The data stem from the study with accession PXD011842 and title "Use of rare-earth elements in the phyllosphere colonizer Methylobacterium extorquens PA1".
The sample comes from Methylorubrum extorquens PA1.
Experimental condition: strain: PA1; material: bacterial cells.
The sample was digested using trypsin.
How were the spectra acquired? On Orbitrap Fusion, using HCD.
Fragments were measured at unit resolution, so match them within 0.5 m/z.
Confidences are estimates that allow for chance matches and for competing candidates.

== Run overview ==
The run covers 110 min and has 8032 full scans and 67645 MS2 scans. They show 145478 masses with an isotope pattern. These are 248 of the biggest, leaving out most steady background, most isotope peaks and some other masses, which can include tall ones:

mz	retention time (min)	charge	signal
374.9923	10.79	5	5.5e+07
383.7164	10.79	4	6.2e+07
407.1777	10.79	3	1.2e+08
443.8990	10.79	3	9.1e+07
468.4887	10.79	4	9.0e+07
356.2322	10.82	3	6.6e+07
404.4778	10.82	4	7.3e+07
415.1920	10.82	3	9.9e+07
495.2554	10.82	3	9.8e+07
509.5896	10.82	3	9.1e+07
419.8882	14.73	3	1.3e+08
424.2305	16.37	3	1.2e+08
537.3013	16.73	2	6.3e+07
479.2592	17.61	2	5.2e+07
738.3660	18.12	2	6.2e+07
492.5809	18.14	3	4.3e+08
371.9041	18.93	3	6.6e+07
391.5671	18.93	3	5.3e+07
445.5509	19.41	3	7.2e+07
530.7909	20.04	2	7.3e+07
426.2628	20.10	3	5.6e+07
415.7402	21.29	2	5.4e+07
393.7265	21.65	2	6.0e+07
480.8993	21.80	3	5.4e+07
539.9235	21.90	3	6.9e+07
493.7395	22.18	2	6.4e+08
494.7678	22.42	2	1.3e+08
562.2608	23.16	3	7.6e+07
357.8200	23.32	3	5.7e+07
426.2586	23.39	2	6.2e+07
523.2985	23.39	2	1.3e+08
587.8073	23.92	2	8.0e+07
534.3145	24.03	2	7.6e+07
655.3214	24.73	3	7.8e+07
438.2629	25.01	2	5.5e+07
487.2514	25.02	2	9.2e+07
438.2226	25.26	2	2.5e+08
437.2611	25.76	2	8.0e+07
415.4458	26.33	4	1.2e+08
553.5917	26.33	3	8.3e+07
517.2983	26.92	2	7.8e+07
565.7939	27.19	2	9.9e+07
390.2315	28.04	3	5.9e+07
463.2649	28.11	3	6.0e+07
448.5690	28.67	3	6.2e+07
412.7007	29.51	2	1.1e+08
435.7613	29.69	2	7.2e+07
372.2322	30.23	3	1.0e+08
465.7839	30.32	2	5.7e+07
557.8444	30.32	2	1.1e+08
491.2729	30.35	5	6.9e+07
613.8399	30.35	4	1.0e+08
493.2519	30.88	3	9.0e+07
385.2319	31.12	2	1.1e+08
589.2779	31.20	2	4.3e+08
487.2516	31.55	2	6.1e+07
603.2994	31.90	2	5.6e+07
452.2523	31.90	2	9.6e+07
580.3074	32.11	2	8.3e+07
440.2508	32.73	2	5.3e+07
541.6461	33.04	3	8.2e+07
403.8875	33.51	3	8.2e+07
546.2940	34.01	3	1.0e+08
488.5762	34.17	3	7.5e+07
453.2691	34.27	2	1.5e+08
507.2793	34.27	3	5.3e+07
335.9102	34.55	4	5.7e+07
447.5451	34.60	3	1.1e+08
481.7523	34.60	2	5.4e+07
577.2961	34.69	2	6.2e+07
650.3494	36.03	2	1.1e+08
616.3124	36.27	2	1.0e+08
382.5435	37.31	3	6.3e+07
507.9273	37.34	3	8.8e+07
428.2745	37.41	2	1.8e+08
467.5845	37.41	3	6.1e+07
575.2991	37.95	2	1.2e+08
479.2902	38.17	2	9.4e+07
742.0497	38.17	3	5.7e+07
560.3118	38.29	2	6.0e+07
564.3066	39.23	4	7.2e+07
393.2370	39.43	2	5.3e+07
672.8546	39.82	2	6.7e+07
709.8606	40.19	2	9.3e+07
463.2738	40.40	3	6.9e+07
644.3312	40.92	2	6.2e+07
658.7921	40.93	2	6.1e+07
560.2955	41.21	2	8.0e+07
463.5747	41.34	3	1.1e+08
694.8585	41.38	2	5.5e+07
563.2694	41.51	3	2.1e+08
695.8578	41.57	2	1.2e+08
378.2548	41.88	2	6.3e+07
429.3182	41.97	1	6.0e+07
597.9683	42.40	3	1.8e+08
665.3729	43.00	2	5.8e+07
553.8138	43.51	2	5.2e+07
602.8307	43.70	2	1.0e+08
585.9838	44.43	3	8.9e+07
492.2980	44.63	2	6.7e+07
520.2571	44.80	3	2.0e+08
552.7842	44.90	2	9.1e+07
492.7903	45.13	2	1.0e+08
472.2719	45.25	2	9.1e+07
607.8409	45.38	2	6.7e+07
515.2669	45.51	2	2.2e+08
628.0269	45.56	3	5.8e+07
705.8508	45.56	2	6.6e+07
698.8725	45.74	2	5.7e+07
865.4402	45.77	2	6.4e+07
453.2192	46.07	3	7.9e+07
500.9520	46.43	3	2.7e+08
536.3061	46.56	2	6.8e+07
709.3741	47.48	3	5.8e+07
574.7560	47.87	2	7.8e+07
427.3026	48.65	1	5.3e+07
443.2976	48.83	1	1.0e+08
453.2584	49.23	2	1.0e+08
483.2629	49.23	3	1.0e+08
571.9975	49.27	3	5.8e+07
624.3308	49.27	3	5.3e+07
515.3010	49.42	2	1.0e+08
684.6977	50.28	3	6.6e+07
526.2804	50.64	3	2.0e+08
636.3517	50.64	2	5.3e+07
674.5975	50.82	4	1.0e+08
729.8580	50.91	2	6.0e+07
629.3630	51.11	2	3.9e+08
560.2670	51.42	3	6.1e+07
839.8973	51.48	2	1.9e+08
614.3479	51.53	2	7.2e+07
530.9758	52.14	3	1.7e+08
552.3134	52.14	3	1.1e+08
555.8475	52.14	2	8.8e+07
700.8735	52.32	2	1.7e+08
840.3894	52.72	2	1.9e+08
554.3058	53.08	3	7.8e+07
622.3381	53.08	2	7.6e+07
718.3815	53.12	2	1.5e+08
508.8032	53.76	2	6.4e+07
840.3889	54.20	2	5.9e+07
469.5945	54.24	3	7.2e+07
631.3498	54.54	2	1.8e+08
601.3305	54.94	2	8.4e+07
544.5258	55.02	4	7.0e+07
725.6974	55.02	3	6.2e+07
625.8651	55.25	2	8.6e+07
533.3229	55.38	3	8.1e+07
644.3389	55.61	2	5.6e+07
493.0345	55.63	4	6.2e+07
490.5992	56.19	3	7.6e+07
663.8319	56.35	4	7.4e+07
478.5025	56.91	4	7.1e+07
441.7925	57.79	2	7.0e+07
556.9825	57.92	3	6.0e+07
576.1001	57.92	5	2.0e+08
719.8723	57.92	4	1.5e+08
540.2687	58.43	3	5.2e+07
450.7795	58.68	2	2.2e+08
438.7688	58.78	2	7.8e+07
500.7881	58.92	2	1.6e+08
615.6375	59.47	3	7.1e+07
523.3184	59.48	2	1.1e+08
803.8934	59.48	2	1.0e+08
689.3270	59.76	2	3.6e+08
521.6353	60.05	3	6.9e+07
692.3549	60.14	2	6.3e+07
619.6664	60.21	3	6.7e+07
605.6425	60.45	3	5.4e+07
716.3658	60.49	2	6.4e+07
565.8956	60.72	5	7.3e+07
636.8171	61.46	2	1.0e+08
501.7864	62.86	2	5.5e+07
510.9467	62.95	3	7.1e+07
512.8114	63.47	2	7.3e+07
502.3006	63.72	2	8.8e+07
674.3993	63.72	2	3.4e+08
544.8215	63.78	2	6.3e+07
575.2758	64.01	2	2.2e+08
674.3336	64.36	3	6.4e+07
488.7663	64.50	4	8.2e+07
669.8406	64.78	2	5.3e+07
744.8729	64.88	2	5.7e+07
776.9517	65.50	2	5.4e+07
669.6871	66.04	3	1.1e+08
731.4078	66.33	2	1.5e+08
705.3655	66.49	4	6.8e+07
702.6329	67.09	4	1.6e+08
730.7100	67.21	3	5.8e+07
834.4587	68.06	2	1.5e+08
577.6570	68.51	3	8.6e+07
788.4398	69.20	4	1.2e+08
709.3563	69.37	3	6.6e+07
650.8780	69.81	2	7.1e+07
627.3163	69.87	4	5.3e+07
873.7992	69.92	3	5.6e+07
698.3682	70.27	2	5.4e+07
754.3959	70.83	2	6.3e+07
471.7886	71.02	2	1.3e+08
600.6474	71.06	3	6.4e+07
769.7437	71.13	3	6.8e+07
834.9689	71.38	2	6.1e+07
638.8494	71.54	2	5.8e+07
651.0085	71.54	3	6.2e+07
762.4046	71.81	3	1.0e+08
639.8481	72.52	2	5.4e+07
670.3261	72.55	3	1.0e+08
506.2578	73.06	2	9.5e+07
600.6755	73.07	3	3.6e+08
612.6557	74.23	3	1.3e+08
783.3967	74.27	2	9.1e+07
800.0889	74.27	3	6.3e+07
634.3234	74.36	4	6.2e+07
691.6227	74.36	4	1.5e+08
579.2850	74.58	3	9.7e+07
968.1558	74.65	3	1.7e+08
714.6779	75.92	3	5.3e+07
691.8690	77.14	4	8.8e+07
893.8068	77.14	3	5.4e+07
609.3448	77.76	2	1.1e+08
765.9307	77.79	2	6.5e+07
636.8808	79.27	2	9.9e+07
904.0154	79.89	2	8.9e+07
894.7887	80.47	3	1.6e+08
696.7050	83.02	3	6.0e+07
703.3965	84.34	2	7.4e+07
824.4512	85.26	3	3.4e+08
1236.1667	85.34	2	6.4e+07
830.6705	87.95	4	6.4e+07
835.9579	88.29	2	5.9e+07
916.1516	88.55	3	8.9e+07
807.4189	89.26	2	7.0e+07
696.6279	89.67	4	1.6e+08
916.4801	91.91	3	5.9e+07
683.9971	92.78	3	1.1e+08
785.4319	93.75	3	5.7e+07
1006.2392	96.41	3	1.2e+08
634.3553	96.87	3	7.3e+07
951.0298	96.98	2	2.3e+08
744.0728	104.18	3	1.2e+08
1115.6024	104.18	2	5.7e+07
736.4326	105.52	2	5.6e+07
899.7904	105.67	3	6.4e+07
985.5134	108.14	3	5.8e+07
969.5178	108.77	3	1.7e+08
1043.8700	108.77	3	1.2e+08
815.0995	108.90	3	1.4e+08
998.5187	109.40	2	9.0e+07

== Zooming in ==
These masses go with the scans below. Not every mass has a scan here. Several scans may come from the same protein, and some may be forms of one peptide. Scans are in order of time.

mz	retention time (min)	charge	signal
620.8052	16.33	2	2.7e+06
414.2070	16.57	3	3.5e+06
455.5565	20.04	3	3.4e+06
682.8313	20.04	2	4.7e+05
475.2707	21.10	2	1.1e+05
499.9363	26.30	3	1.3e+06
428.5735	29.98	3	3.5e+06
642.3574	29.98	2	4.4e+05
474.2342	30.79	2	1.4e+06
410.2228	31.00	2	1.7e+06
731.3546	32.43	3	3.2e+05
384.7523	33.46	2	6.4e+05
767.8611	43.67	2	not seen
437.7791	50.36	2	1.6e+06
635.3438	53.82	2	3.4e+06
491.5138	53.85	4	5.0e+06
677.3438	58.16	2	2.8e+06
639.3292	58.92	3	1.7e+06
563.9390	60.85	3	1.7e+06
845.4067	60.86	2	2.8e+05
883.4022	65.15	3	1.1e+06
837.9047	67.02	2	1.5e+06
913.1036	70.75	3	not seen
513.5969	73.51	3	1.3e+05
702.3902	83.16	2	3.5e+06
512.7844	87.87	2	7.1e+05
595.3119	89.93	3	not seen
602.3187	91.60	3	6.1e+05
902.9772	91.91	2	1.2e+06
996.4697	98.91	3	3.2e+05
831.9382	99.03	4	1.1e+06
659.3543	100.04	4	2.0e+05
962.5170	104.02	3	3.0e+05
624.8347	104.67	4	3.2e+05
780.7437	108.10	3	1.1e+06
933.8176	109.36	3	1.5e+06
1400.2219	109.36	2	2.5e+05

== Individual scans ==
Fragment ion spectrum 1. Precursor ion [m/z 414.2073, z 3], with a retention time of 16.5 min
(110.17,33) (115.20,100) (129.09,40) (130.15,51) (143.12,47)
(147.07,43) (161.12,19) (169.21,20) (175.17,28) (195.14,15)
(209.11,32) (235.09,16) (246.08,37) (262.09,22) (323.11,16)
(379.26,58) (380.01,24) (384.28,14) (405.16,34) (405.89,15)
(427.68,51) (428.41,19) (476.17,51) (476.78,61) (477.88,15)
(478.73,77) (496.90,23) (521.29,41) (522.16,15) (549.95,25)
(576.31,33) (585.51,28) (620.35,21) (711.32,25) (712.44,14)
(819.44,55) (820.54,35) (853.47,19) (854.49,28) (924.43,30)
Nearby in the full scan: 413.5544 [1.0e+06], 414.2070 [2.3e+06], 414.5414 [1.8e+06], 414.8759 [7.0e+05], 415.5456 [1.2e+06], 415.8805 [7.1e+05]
Match: AAAAHGWSNEVK [secure, 99%]
Fragment matches: 110.17 imm(H), 115.20 a_2, 129.09 y_1-H2O, 143.12 b_2, 147.07 y_1, 246.08 y_2, 478.73 y_8^2+, 549.95 y_10^2+, 576.31 y_5, 585.51 y_11^2+, 819.44 y_7, 820.54 y_7 M+1

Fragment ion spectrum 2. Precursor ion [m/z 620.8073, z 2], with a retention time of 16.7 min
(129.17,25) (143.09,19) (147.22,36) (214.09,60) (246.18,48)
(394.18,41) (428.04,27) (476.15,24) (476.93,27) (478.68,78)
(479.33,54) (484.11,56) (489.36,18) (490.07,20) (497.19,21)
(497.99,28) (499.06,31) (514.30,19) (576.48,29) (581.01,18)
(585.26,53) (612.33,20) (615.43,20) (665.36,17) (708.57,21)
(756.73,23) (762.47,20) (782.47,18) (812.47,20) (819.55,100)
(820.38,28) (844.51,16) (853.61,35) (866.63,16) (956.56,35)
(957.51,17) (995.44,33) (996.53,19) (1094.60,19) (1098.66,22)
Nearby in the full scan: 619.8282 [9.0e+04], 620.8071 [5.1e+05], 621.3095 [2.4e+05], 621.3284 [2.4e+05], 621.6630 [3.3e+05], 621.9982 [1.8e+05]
The same neutral mass as scan 1, in a different charge state and at about the same time. Shared peaks include that scan's b_2, y_1, y_2, y_5, y_7, y_8^2+ and y_11^2+.
Match: AAAAHGWSNEVK [secure, 99%]
Fragment matches: 129.17 y_1-H2O, 143.09 b_2, 147.22 y_1, 214.09 b_3, 246.18 y_2, 478.68 y_8^2+, 479.33 b_6, 489.36 y_4, 514.30 y_9^2+, 576.48 y_5, 585.26 y_11^2+, 665.36 b_7, 762.47 y_6, 819.55 y_7, 820.38 y_7 M+1, 866.63 b_9, 956.56 y_8, 957.51 y_8 M+1, 995.44 b_10, 996.53 b_10 M+1, 1094.60 b_11, 1098.66 y_10

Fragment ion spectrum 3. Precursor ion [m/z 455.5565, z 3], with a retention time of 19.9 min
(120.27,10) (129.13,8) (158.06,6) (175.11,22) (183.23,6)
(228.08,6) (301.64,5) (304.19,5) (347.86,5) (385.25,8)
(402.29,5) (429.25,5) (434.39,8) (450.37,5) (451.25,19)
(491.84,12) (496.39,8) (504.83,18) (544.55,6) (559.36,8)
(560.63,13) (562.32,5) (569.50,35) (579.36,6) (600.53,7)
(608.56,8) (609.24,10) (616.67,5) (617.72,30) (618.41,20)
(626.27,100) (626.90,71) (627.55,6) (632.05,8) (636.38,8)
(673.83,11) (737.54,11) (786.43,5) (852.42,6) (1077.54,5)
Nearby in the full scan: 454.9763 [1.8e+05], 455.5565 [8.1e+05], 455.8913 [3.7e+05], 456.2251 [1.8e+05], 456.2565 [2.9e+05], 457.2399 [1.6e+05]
Match: INERDTGQFER [secure, 99%]
Fragment matches: 120.27 imm(F), 158.06 y_1-NH3, 175.11 y_1, 228.08 b_2, 304.19 y_2, 434.39 y_3-NH3, 451.25 y_3, 496.39 b_4-NH3 or y_8-NH3^2+, 504.83 y_8^2+, 560.63 y_9-H2O^2+ or y_9-NH3^2+, 562.32 y_4-NH3, 569.50 y_9^2+, 579.36 y_4, 617.72 y_10-H2O^2+ or y_10-NH3^2+, 626.27 y_10^2+, 636.38 y_5, 737.54 y_6, 786.43 b_7, 852.42 y_7

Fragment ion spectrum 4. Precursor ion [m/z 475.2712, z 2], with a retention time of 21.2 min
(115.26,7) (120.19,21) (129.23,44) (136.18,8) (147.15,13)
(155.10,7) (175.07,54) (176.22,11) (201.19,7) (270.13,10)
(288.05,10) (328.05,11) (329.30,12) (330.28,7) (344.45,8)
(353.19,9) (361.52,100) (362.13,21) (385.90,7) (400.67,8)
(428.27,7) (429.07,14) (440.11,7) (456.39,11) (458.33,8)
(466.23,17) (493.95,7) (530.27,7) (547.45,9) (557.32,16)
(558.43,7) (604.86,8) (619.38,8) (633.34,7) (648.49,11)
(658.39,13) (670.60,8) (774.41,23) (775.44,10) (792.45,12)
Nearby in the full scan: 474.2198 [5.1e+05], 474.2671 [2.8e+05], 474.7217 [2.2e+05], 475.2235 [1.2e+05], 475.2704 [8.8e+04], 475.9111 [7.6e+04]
Match: unknown

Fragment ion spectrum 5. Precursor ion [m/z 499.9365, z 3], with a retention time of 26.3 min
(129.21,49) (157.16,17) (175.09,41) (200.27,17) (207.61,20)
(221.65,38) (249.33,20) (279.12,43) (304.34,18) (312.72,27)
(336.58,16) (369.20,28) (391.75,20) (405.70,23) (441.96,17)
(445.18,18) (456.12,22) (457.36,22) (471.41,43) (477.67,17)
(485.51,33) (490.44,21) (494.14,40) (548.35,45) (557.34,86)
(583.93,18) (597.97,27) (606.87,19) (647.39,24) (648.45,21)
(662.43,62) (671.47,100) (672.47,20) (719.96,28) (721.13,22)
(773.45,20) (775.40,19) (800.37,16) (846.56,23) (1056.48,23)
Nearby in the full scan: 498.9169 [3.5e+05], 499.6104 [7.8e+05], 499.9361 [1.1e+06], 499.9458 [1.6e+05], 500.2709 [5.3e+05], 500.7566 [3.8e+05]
Match: RREPIASMPGVER [secure, 99%]
Fragment matches: 129.21 a_1, 157.16 b_2^2+ or y_1-H2O, 175.09 y_1, 221.65 b_3^2+, 279.12 y_5^2+, 304.34 y_2, 405.70 b_7^2+, 471.41 b_8^2+, 494.14 precursor-H2O^3+, 548.35 b_10^2+, 557.34 y_5, 597.97 b_11^2+, 662.43 b_12^2+, 671.47 y_12^2+, 775.40 y_7, 846.56 y_8, 1056.48 y_10

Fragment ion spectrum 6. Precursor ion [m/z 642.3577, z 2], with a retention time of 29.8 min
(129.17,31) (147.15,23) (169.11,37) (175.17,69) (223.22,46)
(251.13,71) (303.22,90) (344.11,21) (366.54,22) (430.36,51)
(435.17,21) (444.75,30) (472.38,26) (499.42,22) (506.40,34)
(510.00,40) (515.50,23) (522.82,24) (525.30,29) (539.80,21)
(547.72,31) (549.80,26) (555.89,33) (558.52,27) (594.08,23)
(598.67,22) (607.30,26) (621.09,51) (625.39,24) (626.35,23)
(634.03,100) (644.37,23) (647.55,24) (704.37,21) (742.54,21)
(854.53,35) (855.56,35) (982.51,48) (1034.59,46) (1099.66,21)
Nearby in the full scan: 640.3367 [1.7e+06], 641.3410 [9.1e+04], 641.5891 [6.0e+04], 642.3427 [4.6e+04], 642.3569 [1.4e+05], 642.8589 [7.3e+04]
Match: PAVQETIDRVR [secure, 99%]
Fragment matches: 169.11 b_2, 175.17 y_1, 430.36 y_3, 444.75 y_7^2+, 525.30 b_5, 558.52 y_9^2+, 594.08 y_10^2+, 742.54 y_6-NH3, 854.53 b_8

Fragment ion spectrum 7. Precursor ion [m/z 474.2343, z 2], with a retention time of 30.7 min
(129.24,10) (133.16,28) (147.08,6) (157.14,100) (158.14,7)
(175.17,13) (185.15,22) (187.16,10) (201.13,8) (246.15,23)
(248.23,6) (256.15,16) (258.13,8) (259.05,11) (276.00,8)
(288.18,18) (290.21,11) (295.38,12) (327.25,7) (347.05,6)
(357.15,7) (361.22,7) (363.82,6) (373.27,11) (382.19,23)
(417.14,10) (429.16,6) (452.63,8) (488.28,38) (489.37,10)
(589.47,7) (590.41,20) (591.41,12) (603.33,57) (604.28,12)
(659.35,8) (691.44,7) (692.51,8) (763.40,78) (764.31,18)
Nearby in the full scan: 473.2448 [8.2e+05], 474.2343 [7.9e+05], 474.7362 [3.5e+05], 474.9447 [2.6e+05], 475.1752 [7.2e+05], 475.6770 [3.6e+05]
Match: ALC[Carbamidomethyl]DAELR [secure, 99%]
Fragment matches: 157.14 a_2 or y_1-H2O, 175.17 y_1, 185.15 b_2, 288.18 y_2, 327.25 b_3-H2O, 382.19 y_6^2+, 417.14 y_3, 488.28 y_4, 489.37 y_4 M+1, 603.33 y_5, 604.28 y_5 M+1, 763.40 y_6, 764.31 y_6 M+1

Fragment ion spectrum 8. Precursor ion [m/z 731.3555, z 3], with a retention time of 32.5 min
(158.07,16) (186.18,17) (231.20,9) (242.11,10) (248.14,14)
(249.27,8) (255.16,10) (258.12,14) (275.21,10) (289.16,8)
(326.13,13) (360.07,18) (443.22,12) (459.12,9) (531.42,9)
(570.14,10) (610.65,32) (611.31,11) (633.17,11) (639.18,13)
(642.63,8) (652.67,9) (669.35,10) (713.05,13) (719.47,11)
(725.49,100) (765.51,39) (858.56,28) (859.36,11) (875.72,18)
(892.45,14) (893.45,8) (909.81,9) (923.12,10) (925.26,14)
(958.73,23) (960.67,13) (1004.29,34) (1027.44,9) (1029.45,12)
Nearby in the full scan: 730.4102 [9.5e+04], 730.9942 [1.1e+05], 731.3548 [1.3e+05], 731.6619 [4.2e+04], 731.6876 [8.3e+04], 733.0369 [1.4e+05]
Match: NASAVFEHEATTSKISEDQK [probable, 90%]
Fragment matches: 158.07 a_2, 186.18 b_2, 255.16 b_3-H2O, 275.21 y_2, 326.13 b_4-H2O, 443.22 b_5, 719.47 y_6 or b_7, 725.49 precursor-H2O^3+, 875.72 y_15^2+, 925.26 y_16^2+, 960.67 y_17^2+, 1004.29 y_18^2+

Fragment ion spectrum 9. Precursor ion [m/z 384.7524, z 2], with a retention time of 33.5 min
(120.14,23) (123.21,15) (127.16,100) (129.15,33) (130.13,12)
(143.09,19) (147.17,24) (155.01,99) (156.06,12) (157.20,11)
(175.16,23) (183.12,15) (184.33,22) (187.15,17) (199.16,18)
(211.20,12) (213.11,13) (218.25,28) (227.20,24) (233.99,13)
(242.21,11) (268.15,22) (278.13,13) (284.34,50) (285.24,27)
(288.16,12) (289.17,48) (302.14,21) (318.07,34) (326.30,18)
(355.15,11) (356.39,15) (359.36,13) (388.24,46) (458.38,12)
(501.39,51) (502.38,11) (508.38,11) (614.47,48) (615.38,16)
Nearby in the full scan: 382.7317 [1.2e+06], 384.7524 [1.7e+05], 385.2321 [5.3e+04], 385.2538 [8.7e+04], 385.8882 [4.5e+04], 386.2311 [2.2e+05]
Match: GPLLVAAK [secure, 99%]
Fragment matches: 127.16 a_2, 129.15 y_1-H2O, 147.17 y_1, 155.01 b_2, 218.25 y_2, 268.15 b_3, 289.17 y_3, 356.39 y_7^2+, 388.24 y_4, 501.39 y_5, 502.38 y_5 M+1, 614.47 y_6, 615.38 y_6 M+1

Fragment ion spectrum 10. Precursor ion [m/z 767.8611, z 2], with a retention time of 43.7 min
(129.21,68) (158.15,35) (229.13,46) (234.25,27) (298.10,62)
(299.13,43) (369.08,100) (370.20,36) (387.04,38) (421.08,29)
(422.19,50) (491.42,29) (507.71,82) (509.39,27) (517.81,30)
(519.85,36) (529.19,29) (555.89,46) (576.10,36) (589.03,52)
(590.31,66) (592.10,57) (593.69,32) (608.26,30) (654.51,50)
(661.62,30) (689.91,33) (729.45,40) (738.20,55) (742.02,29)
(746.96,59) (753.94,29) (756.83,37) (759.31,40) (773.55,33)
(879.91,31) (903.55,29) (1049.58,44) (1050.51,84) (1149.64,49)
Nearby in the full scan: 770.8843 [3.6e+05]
Match: [Carbamyl]-NASAVFEHEATTSK [probable, 85%]
Fragment matches: 129.21 y_1-H2O, 158.15 b_1, 229.13 b_2, 234.25 y_2, 298.10 b_3-H2O, 759.31 precursor-H2O^2+, 773.55 y_7, 1049.58 y_9

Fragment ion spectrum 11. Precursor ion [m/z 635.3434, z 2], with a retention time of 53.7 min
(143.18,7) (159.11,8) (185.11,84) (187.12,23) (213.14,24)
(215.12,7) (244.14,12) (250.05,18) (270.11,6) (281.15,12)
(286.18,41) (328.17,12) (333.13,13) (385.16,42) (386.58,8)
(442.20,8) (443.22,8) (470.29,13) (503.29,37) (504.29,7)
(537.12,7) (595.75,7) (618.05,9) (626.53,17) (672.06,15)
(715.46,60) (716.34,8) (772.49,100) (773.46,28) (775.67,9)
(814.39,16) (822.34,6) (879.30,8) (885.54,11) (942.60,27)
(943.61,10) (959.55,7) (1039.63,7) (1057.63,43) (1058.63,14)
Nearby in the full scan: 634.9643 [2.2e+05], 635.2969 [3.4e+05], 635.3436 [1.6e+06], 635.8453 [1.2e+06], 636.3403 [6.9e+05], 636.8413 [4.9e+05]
Match: VIDGLGPDGISAR [secure, 99%]
Fragment matches: 185.11 a_2, 213.14 b_2, 328.17 b_3, 333.13 y_3, 385.16 b_4, 386.58 y_8^2+, 443.22 y_9^2+, 470.29 a_5, 503.29 y_5, 504.29 y_5 M+1, 537.12 b_6-H2O, 626.53 precursor-H2O^2+, 715.46 y_7, 716.34 y_7 M+1, 772.49 y_8, 773.46 y_8 M+1, 885.54 y_9, 942.60 y_10, 943.61 y_10 M+1, 1039.63 y_11-H2O, 1057.63 y_11, 1058.63 y_11 M+1

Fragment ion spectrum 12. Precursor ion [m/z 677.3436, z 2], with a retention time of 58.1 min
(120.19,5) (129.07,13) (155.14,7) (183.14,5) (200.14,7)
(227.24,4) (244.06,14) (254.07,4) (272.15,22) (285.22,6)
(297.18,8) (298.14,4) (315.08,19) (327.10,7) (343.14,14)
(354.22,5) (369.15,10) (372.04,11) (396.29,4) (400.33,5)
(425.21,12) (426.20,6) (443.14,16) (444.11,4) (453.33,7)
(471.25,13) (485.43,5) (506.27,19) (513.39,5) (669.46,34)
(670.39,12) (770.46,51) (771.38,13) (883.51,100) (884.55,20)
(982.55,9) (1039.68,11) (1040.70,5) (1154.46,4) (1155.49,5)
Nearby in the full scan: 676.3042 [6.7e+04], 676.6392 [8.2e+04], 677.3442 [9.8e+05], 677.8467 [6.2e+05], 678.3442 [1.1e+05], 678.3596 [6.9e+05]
Match: AGADGVLTYYAPR [secure, 99%]
Fragment matches: 129.07 b_2, 183.14 b_3-NH3, 200.14 b_3, 272.15 y_2, 297.18 b_4-H2O, 315.08 b_4, 343.14 y_3, 354.22 b_5-H2O, 372.04 b_5, 443.14 a_6, 453.33 b_6-H2O, 471.25 b_6, 506.27 y_4, 669.46 y_5, 670.39 y_5 M+1, 770.46 y_6, 771.38 y_6 M+1, 883.51 y_7, 884.55 y_7 M+1, 982.55 y_8, 1039.68 y_9, 1040.70 y_9 M+1, 1154.46 y_10

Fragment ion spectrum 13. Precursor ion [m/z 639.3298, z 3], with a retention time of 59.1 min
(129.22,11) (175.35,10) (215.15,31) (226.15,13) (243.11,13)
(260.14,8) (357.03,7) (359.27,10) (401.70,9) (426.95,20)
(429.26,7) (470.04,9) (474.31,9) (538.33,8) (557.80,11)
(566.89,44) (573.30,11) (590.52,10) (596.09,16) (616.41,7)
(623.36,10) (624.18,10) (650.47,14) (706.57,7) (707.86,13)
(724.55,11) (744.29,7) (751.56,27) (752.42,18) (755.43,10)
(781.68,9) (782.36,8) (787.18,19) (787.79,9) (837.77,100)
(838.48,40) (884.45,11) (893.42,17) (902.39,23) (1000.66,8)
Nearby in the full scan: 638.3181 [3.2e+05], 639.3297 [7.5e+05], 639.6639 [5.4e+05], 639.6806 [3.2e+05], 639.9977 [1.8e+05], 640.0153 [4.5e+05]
Match: IETASDALLAEGRDDLAR [secure, 99%]
Fragment matches: 175.35 y_1, 215.15 a_2, 243.11 b_2, 359.27 y_3, 401.70 y_7^2+ or b_8^2+, 474.31 y_4, 557.80 b_11^2+, 650.47 y_12^2+, 707.86 y_13^2+, 751.56 y_14^2+, 787.18 y_15^2+, 837.77 y_16^2+, 902.39 y_17^2+

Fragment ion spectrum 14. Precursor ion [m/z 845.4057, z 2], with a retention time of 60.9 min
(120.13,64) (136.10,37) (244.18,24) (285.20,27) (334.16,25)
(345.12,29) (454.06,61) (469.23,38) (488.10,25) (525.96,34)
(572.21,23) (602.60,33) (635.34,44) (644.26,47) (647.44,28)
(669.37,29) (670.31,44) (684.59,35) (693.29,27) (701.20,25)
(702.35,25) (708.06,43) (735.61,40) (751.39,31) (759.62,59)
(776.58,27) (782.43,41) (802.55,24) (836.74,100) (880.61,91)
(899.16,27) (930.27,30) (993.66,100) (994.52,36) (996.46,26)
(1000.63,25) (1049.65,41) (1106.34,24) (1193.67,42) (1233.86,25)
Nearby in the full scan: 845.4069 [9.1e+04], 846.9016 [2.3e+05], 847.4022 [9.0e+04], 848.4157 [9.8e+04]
Match: YGFETVIEMEKSEK [probable, 90%]
Fragment matches: 120.13 imm(F), 669.37 a_6, 708.06 b_12^2+, 735.61 y_12^2+, 751.39 y_6, 836.74 precursor-H2O^2+, 880.61 y_7, 993.66 y_8, 994.52 y_8 M+1, 1193.67 y_10

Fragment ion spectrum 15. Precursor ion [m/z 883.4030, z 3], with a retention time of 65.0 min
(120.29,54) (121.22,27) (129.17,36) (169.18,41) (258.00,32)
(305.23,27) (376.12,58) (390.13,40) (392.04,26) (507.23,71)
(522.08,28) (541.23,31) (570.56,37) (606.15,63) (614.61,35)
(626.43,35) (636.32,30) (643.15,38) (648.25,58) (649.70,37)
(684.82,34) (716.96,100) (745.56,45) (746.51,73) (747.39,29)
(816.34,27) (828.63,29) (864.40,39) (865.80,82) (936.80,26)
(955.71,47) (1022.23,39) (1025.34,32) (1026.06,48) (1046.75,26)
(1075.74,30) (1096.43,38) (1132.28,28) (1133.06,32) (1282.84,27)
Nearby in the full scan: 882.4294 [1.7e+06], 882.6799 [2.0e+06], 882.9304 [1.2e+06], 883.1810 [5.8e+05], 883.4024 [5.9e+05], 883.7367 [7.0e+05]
Match: GDDSRGEFYSIAVSNGMQQVDSGTK [probable, 90%]
Fragment matches: 120.29 imm(F), 305.23 y_3, 392.04 y_4, 507.23 y_5, 606.15 y_6, 626.43 y_12^2+, 649.70 b_12^2+, 828.63 b_16^2+, 864.40 b_8 or y_24^3+, 1022.23 b_19^2+

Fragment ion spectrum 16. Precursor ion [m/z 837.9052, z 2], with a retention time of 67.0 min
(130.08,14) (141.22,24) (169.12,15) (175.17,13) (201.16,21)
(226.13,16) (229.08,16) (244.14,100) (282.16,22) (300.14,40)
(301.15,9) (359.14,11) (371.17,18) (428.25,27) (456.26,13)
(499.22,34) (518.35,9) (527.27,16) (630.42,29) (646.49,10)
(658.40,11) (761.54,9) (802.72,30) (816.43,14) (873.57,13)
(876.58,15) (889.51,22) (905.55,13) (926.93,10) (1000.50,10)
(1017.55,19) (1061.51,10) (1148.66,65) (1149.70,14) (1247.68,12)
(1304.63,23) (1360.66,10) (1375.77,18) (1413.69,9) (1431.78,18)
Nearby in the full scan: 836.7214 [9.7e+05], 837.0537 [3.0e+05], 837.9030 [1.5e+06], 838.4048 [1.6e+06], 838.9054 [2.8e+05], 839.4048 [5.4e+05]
Match: APMAGVMQQMGLTDPK [secure, 99%]
Fragment matches: 130.08 y_1-NH3, 141.22 a_2, 169.12 b_2, 226.13 y_2-H2O, 244.14 y_2, 282.16 b_3-H2O, 300.14 b_3, 359.14 y_3, 371.17 b_4, 428.25 b_5, 499.22 a_6, 527.27 b_6, 630.42 y_6, 658.40 b_7, 761.54 y_7, 802.72 y_15^2+, 889.51 y_8, 1000.50 y_9-NH3, 1017.55 y_9, 1148.66 y_10, 1149.70 y_10 M+1, 1247.68 y_11, 1304.63 y_12, 1375.77 y_13, 1413.69 b_14-H2O, 1431.78 b_14

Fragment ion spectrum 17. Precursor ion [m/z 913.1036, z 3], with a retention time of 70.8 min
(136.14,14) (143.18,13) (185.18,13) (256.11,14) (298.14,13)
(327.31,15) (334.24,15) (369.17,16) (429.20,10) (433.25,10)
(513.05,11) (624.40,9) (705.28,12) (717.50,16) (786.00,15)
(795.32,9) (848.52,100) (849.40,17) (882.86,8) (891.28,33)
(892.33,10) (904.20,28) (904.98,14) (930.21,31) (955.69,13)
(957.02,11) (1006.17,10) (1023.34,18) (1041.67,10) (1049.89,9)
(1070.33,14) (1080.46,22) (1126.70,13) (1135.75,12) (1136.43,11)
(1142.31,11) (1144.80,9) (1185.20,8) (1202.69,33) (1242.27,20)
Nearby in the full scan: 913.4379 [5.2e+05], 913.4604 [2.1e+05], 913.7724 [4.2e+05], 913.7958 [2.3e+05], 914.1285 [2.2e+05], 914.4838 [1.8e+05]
Match: YSTVQNWYPGDNEGKGGIYNFVTK [uncertain, 60%]
Fragment matches: 136.14 imm(Y), 334.24 b_3-H2O, 433.25 b_4-H2O, 848.52 y_16^2+, 930.21 y_17^2+, 1023.34 y_18^2+, 1080.46 y_19^2+, 1126.70 y_10

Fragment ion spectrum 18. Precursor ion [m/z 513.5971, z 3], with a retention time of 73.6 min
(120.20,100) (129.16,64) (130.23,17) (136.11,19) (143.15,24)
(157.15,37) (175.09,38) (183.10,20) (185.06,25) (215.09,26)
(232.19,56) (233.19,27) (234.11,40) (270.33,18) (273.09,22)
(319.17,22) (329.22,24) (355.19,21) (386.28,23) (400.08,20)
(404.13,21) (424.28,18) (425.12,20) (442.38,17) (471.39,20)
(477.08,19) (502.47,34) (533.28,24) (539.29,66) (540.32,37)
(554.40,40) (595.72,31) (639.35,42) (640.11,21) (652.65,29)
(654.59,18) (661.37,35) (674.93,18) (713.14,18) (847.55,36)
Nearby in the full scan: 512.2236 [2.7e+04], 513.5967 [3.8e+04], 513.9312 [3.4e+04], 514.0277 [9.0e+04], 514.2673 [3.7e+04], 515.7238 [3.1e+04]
Match: NFGLFLWKEGDGR [secure, 99%]
Fragment matches: 120.20 imm(F), 157.15 y_1-H2O, 175.09 y_1, 232.19 y_2, 234.11 a_2, 319.17 b_3, 329.22 y_3-H2O, 386.28 y_4-H2O, 404.13 y_4, 424.28 y_7^2+, 533.28 y_5, 554.40 y_9^2+, 639.35 y_11^2+, 654.59 b_11^2+, 661.37 y_6, 713.14 y_12^2+, 847.55 y_7

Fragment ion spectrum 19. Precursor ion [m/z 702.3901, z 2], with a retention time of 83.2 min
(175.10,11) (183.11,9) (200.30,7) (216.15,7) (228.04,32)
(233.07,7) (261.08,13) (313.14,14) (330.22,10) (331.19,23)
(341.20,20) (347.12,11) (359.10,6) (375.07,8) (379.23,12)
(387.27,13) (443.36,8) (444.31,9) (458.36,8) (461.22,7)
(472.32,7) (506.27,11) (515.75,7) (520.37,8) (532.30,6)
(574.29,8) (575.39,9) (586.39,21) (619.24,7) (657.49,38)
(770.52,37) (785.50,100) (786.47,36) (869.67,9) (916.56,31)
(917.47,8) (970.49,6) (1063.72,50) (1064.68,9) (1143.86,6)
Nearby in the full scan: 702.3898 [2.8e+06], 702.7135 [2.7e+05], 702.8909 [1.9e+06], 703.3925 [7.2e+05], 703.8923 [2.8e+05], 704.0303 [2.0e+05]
Match: AGVIFMPISEAIR [secure, 99%]
Fragment matches: 175.10 y_1, 200.30 a_3, 228.04 b_3, 341.20 b_4, 532.30 y_9^2+, 575.39 y_5, 619.24 b_6, 785.50 y_7, 786.47 y_7 M+1, 916.56 y_8, 917.47 y_8 M+1, 1063.72 y_9, 1064.68 y_9 M+1

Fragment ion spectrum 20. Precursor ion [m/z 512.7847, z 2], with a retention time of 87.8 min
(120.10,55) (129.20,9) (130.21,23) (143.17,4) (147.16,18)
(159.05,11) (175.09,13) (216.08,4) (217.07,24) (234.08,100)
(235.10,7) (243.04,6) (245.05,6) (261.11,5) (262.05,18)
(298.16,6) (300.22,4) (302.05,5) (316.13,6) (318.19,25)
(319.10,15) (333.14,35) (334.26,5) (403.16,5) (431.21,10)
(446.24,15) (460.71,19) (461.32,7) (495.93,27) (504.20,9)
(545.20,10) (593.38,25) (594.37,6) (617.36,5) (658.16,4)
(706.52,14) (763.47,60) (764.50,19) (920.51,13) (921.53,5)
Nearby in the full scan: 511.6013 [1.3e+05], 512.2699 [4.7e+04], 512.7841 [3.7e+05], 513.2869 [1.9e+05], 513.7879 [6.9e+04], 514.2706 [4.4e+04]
Compared with scan 18, the neutral mass is about 514.21 Da lighter. Recurring here: that scan's b_3. Shifted by that mass: scan 18's y_6 to 147.16 (y_1 here), y_7 to 333.14 (y_2 here).
Match: NFGLFLWK [secure, 99%]
Fragment matches: 120.10 imm(F), 147.16 y_1, 159.05 imm(W), 234.08 a_2, 245.05 b_2-NH3, 262.05 b_2, 302.05 b_3-NH3, 316.13 y_2-NH3, 319.10 b_3, 333.14 y_2, 446.24 y_3, 593.38 y_4, 594.37 y_4 M+1, 706.52 y_5, 763.47 y_6, 764.50 y_6 M+1

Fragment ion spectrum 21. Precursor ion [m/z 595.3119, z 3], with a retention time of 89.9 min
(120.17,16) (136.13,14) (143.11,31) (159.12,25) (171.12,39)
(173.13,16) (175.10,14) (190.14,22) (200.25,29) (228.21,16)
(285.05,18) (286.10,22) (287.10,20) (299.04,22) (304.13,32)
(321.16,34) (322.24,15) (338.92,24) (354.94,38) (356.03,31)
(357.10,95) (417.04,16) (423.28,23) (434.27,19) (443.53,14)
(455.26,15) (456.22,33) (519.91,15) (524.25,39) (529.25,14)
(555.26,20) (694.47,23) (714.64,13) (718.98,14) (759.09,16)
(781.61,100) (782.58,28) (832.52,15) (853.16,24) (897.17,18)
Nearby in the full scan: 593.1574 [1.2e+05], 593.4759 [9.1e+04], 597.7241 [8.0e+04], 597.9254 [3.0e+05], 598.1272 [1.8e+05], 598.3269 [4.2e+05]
Match: VAVDAVFDSVSVATTFR [secure, 99%]
Fragment matches: 120.17 imm(F), 143.11 a_2, 171.12 b_2, 175.10 y_1, 304.13 y_2-H2O, 322.24 y_2, 423.28 y_3, 456.22 b_5, 524.25 y_4, 555.26 b_6, 694.47 y_6, 781.61 y_7, 782.58 y_7 M+1

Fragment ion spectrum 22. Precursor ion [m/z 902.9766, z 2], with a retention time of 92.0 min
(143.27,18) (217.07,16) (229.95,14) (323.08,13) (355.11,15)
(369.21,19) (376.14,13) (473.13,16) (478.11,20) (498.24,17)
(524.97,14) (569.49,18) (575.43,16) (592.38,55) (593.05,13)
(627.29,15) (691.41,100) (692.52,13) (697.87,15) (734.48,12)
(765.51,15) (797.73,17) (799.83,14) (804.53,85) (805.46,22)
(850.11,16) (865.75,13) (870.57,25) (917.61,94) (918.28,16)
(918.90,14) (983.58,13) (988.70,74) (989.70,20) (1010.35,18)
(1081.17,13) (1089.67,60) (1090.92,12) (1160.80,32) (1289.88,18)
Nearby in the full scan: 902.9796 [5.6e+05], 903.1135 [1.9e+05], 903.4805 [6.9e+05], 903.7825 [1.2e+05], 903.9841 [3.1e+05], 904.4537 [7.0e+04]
Match: GLSEEEATALIVNGFVR [secure, 99%]
Fragment matches: 143.27 a_2, 369.21 b_4-H2O, 498.24 b_5-H2O, 575.43 y_5-NH3, 592.38 y_5, 627.29 b_6-H2O, 691.41 y_6, 692.52 y_6 M+1, 765.51 y_14-H2O^2+, 804.53 y_7, 805.46 y_7 M+1, 865.75 y_16-H2O^2+, 917.61 y_8, 983.58 b_10-H2O, 988.70 y_9, 989.70 y_9 M+1, 1089.67 y_10, 1160.80 y_11, 1289.88 y_12

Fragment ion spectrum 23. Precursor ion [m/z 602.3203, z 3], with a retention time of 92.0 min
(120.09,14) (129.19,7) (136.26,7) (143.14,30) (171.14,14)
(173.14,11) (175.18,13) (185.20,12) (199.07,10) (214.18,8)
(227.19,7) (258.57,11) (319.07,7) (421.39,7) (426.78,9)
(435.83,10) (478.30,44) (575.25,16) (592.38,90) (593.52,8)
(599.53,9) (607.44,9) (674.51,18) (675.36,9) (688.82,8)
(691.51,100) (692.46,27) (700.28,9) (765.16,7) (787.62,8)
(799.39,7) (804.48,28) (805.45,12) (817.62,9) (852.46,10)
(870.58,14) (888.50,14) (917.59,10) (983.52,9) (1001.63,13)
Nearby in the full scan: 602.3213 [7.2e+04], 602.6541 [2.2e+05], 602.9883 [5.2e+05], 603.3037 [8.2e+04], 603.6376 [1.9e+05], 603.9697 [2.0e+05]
The same neutral mass as scan 22, at another charge and at about the same time. The peaks in common include scan 22's y_5, y_6, y_7 and y_8.
Match: GLSEEEATALIVNGFVR [secure, 99%]
Fragment matches: 120.09 imm(F), 143.14 a_2, 171.14 b_2, 175.18 y_1, 421.39 y_3, 435.83 b_9-H2O^2+, 478.30 y_4, 592.38 y_5, 593.52 y_5 M+1, 607.44 b_12^2+, 674.51 y_6-NH3, 675.36 y_6-NH3 M+1, 691.51 y_6, 692.46 y_6 M+1, 787.62 y_7-NH3, 799.39 b_8-H2O, 804.48 y_7, 805.45 y_7 M+1, 888.50 b_9, 917.59 y_8, 983.52 b_10-H2O, 1001.63 b_10

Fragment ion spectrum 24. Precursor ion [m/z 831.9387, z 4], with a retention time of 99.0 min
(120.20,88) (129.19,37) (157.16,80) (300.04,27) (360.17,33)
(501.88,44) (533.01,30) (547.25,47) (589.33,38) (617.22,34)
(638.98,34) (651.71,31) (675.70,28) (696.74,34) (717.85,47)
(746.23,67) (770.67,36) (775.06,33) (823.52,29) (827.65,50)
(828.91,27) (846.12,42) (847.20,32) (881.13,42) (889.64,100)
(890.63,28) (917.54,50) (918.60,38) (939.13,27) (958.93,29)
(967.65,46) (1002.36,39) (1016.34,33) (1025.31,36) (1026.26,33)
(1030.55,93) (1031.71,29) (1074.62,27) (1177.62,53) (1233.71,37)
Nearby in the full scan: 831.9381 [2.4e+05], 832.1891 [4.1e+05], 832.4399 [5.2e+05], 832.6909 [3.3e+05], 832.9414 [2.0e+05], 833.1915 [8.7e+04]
Match: unassigned

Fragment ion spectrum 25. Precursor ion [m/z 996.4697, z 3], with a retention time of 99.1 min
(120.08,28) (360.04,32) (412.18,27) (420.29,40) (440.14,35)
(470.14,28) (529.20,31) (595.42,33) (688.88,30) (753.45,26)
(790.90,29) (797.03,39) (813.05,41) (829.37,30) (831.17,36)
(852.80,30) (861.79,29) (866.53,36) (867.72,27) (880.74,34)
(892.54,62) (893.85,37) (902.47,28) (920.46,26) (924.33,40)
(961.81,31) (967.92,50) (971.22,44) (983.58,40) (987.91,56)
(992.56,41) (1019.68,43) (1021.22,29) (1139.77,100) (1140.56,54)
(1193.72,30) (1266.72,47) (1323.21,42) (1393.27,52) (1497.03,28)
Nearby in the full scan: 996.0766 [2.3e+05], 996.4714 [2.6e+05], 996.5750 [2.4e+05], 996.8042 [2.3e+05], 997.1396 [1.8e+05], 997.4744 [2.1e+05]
Match: MLTQSGTTVPGSDTAFLSDADPLSAFSDR [uncertain, 60%]
Fragment matches: 120.08 imm(F), 595.42 y_5, 688.88 b_14^2+, 892.54 y_8, 902.47 b_9-NH3, 1193.72 y_11

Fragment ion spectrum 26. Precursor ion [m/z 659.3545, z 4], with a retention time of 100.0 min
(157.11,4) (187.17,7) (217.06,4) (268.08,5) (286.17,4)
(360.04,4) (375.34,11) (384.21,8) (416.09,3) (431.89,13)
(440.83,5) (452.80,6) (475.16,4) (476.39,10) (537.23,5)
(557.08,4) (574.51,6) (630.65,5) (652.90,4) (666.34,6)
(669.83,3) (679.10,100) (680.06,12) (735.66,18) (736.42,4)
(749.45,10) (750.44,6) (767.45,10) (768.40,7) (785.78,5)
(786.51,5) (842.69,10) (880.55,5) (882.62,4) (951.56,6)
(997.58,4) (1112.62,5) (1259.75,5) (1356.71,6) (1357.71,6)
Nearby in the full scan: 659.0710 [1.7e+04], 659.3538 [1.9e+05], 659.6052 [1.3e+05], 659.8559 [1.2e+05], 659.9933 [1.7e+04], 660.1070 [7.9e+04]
Match: HQSALETLALTIPFDDFGYVLKR [secure, 99%]
Fragment matches: 157.11 y_1-H2O, 286.17 y_2-NH3, 375.34 b_7-H2O^2+, 384.21 b_7^2+, 431.89 b_8-H2O^2+, 440.83 b_8^2+, 476.39 b_9^2+, 537.23 b_5, 557.08 y_9^2+, 574.51 b_11-H2O^2+, 666.34 b_6, 679.10 y_11^2+, 735.66 y_12^2+ or y_6, 749.45 b_7-H2O, 767.45 b_7, 842.69 y_14^2+, 880.55 b_8, 882.62 y_7, 951.56 b_9, 997.58 y_8, 1112.62 y_9, 1259.75 y_10, 1356.71 y_11, 1357.71 y_11 M+1

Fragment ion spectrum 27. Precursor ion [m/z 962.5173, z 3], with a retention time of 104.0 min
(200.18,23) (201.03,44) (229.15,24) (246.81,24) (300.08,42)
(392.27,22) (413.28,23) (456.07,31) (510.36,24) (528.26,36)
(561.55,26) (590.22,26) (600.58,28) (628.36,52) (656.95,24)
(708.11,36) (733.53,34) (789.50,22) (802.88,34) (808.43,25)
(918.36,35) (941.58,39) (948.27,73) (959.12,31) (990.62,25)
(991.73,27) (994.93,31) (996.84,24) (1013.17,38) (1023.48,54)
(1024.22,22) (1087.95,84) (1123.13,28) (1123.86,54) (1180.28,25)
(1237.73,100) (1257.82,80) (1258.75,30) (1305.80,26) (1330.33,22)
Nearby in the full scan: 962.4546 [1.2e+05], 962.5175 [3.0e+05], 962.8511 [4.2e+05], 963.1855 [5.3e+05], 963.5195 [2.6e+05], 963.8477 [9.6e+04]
Match: EVALDLAEGADSVMVKPGLPYLDIITR [secure, 99%]
Fragment matches: 201.03 a_2, 229.15 b_2, 300.08 b_3, 413.28 b_4, 510.36 b_5-H2O, 528.26 b_5, 808.43 y_14^2+, 948.27 b_19^2+, 959.12 y_17^2+, 990.62 y_8, 994.93 y_18^2+, 996.84 b_20^2+, 1023.48 y_19^2+, 1087.95 y_20^2+, 1123.13 y_21^2+, 1257.82 y_11, 1258.75 y_11 M+1, 1305.80 b_25^2+

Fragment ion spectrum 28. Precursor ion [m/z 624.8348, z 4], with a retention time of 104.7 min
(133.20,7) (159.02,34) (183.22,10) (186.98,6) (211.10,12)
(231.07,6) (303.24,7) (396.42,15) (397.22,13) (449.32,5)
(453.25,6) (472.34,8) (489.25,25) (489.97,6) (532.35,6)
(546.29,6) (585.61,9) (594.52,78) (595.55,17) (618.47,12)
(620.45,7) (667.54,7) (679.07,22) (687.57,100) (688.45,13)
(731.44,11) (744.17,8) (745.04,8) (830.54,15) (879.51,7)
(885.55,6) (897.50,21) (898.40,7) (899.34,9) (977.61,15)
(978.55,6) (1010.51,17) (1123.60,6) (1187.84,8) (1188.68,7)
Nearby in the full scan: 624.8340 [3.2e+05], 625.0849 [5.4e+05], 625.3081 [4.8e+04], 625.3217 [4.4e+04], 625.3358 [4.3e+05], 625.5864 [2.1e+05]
Match: EHSLTVDDLIWPLFVIEGEKR [secure, 99%]
Fragment matches: 159.02 imm(W), 303.24 y_2, 472.34 y_4-NH3, 489.25 y_4, 585.61 y_10-H2O^2+, 594.52 y_10^2+, 618.47 y_5, 620.45 precursor-H2O^4+, 667.54 b_6, 687.57 y_11^2+, 731.44 y_6, 830.54 y_7, 879.51 b_8-H2O, 897.50 b_8, 898.40 b_8 M+1, 977.61 y_8, 978.55 y_8 M+1, 1010.51 b_9, 1123.60 b_10, 1187.84 y_10, 1188.68 y_10 M+1

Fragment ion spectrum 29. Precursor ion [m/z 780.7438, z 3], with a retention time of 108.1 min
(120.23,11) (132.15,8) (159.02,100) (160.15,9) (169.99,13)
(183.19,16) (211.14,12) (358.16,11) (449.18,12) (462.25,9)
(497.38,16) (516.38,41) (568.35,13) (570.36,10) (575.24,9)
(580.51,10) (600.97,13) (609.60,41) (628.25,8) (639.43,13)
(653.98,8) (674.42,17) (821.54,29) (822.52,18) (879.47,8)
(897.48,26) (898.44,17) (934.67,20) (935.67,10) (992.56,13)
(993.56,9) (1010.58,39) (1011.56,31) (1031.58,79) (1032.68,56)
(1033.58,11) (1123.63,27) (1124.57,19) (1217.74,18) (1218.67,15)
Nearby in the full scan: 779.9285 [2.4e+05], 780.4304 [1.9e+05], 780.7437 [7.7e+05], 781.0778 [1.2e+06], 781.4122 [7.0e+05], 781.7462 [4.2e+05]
Compared with scan 28, this peptide measures about 156.10 Da lighter. The peaks in common include scan 28's b_8, b_9 and b_10. Moved by the same mass: that scan's y_5 to 462.25 (y_4 here), y_6 to 575.24 (y_5 here), y_7 to 674.42 (y_6 here), y_8 to 821.54 (y_7 here), y_10 to 1031.58 (y_9 here).
Match: EHSLTVDDLIWPLFVIEGEK [secure, 99%]
Fragment matches: 120.23 imm(F), 159.02 imm(W), 449.18 b_8^2+ or b_4-H2O, 462.25 y_4, 516.38 y_9^2+, 568.35 b_5, 575.24 y_5, 609.60 y_10^2+, 639.43 a_6, 674.42 y_6, 821.54 y_7, 822.52 y_7 M+1, 879.47 b_8-H2O, 897.48 b_8, 898.44 b_8 M+1, 934.67 y_8, 935.67 y_8 M+1, 992.56 b_9-H2O, 993.56 b_9-H2O M+1, 1010.58 b_9, 1011.56 b_9 M+1, 1031.58 y_9, 1032.68 y_9 M+1, 1123.63 b_10, 1124.57 b_10 M+1, 1217.74 y_10, 1218.67 y_10 M+1

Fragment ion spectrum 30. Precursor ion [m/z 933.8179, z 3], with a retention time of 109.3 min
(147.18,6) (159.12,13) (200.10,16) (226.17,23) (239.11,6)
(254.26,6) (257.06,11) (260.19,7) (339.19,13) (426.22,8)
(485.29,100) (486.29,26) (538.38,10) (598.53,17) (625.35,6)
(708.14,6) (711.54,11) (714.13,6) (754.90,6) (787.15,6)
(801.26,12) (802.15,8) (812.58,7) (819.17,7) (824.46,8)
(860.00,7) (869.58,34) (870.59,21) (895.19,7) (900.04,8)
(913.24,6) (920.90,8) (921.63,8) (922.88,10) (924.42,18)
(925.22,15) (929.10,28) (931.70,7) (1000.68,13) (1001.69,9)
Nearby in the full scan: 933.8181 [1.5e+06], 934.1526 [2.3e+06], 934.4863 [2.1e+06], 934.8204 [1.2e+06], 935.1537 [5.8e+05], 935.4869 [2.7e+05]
Match: AQPQLSQAMLTGMQQWMGTLLPQLK [secure, 99%]
Fragment matches: 147.18 y_1, 159.12 imm(W), 200.10 b_2, 260.19 y_2, 485.29 y_4, 486.29 y_4 M+1, 538.38 b_5, 598.53 y_5, 625.35 b_6, 711.54 y_6, 812.58 y_7, 824.46 b_8, 869.58 y_8, 870.59 y_8 M+1, 922.88 y_16^2+, 1000.68 y_9, 1001.69 y_9 M+1

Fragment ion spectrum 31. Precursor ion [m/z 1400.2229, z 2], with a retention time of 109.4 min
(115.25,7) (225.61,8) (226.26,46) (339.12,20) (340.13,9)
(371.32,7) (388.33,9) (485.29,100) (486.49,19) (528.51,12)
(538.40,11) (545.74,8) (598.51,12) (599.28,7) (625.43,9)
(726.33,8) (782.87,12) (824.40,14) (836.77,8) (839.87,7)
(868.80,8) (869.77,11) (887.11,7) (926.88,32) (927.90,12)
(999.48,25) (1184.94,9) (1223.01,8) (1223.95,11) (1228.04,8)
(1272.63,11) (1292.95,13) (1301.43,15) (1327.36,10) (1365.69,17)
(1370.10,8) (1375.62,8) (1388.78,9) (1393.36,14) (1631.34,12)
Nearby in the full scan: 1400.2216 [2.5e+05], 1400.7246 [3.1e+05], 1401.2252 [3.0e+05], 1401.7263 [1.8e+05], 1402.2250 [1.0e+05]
The same neutral mass as scan 30, in a different charge state and at about the same time. Shared peaks include scan 30's b_5, b_6, b_8, y_4, y_5 and y_8.
Match: AQPQLSQAMLTGMQQWMGTLLPQLK [probable, 90%]
Fragment matches: 371.32 y_3-NH3, 388.33 y_3, 485.29 y_4, 538.40 b_5, 598.51 y_5, 625.43 b_6, 824.40 b_8, 869.77 y_8

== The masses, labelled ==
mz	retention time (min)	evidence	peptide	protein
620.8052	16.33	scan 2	AAAAHGWSNEVK	DUF2059 domain-containing protein (A0A2N9ATA8)
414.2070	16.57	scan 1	AAAAHGWSNEVK	DUF2059 domain-containing protein (A0A2N9ATA8)
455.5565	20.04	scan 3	INERDTGQFER	sufB
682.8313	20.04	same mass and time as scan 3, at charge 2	INERDTGQFER	sufB
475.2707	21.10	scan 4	no label	-
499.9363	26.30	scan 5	RREPIASMPGVER	hemB
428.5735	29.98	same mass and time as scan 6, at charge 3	PAVQETIDRVR	sufB
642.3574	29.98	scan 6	PAVQETIDRVR	sufB
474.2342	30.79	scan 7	ALC[Carbamidomethyl]DAELR	Beta-hydroxyacyl-(Acyl-carrier-protein) dehydratase (FabZ-like) (A0A1S1P5D7)
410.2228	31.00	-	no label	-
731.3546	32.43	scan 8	NASAVFEHEATTSKISEDQK	sufB
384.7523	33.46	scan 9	GPLLVAAK	1-acyl-sn-glycerol-3-phosphate acyltransferase (A0A1S1P637)
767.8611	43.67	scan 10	[Carbamyl]-NASAVFEHEATTSK	sufB
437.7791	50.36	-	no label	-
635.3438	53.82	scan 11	VIDGLGPDGISAR	nuoL
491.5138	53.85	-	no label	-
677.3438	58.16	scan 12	AGADGVLTYYAPR	hemB
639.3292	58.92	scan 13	IETASDALLAEGRDDLAR	1-acyl-sn-glycerol-3-phosphate acyltransferase (A0A1S1P637)
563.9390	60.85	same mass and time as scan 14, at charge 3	YGFETVIEMEKSEK	sufB
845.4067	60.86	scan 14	YGFETVIEMEKSEK	sufB
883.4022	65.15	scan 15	GDDSRGEFYSIAVSNGMQQVDSGTK	sufB
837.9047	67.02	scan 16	APMAGVMQQMGLTDPK	DUF2059 domain-containing protein (A0A2N9ATA8)
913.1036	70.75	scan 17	YSTVQNWYPGDNEGKGGIYNFVTK (uncertain)	sufB, if the peptide is right
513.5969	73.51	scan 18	NFGLFLWKEGDGR	nuoL
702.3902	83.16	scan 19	AGVIFMPISEAIR	sufB
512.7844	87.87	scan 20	NFGLFLWK	nuoL
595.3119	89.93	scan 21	VAVDAVFDSVSVATTFR	sufB
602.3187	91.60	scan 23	GLSEEEATALIVNGFVR	sufB
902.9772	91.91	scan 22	GLSEEEATALIVNGFVR	sufB
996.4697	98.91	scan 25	MLTQSGTTVPGSDTAFLSDADPLSAFSDR (uncertain)	regR, if the peptide is right
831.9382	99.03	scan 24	no label	-
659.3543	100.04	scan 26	HQSALETLALTIPFDDFGYVLKR	1-acyl-sn-glycerol-3-phosphate acyltransferase (A0A1S1P637)
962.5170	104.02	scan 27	EVALDLAEGADSVMVKPGLPYLDIITR	hemB
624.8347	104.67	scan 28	EHSLTVDDLIWPLFVIEGEKR	hemB
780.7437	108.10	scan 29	EHSLTVDDLIWPLFVIEGEK	hemB
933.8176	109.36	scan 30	AQPQLSQAMLTGMQQWMGTLLPQLK	DUF2059 domain-containing protein (A0A2N9ATA8)
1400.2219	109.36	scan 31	AQPQLSQAMLTGMQQWMGTLLPQLK	DUF2059 domain-containing protein (A0A2N9ATA8)

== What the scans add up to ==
- Scans 1, 2, 16, 30 and 31: 3 peptides of DUF2059 domain-containing protein (KEC54_11435, A0A2N9ATA8, Methylorubrum extorquens). These scans cover residues 70-85, 141-165 and 171-182 of its 184 residues.
- Scans 3, 6, 8, 10, 14, 15, 19, 21, 22 and 23: 9 peptides of Fe-S cluster assembly protein SufB (sufB, A0AAX3WCG5, Methylorubrum extorquens). These scans cover residues 2-12, 21-34, 133-149, 155-167, 220-230, 330-354, 420-439 and 446-462 of its 489 residues. Scan 17 may belong here too.
- Scans 5, 12, 27, 28 and 29: 5 peptides of Delta-aminolevulinic acid dehydratase (hemB, A0AAX3WFN2, Methylorubrum extorquens). These scans cover residues 45-77, 258-284 and 330-342 of its 351 residues.
- Scans 9, 13 and 26: 3 peptides of 1-acyl-sn-glycerol-3-phosphate acyltransferase (BK022_10400, A0A1S1P637, Methylorubrum extorquens). These scans cover residues 68-98 and 224-241 of its 263 residues.
- Scans 11, 18 and 20: 3 peptides of NADH-quinone oxidoreductase subunit L (nuoL, A0A1S1P1H6, Methylorubrum extorquens). These scans cover residues 634-659 of its 703 residues.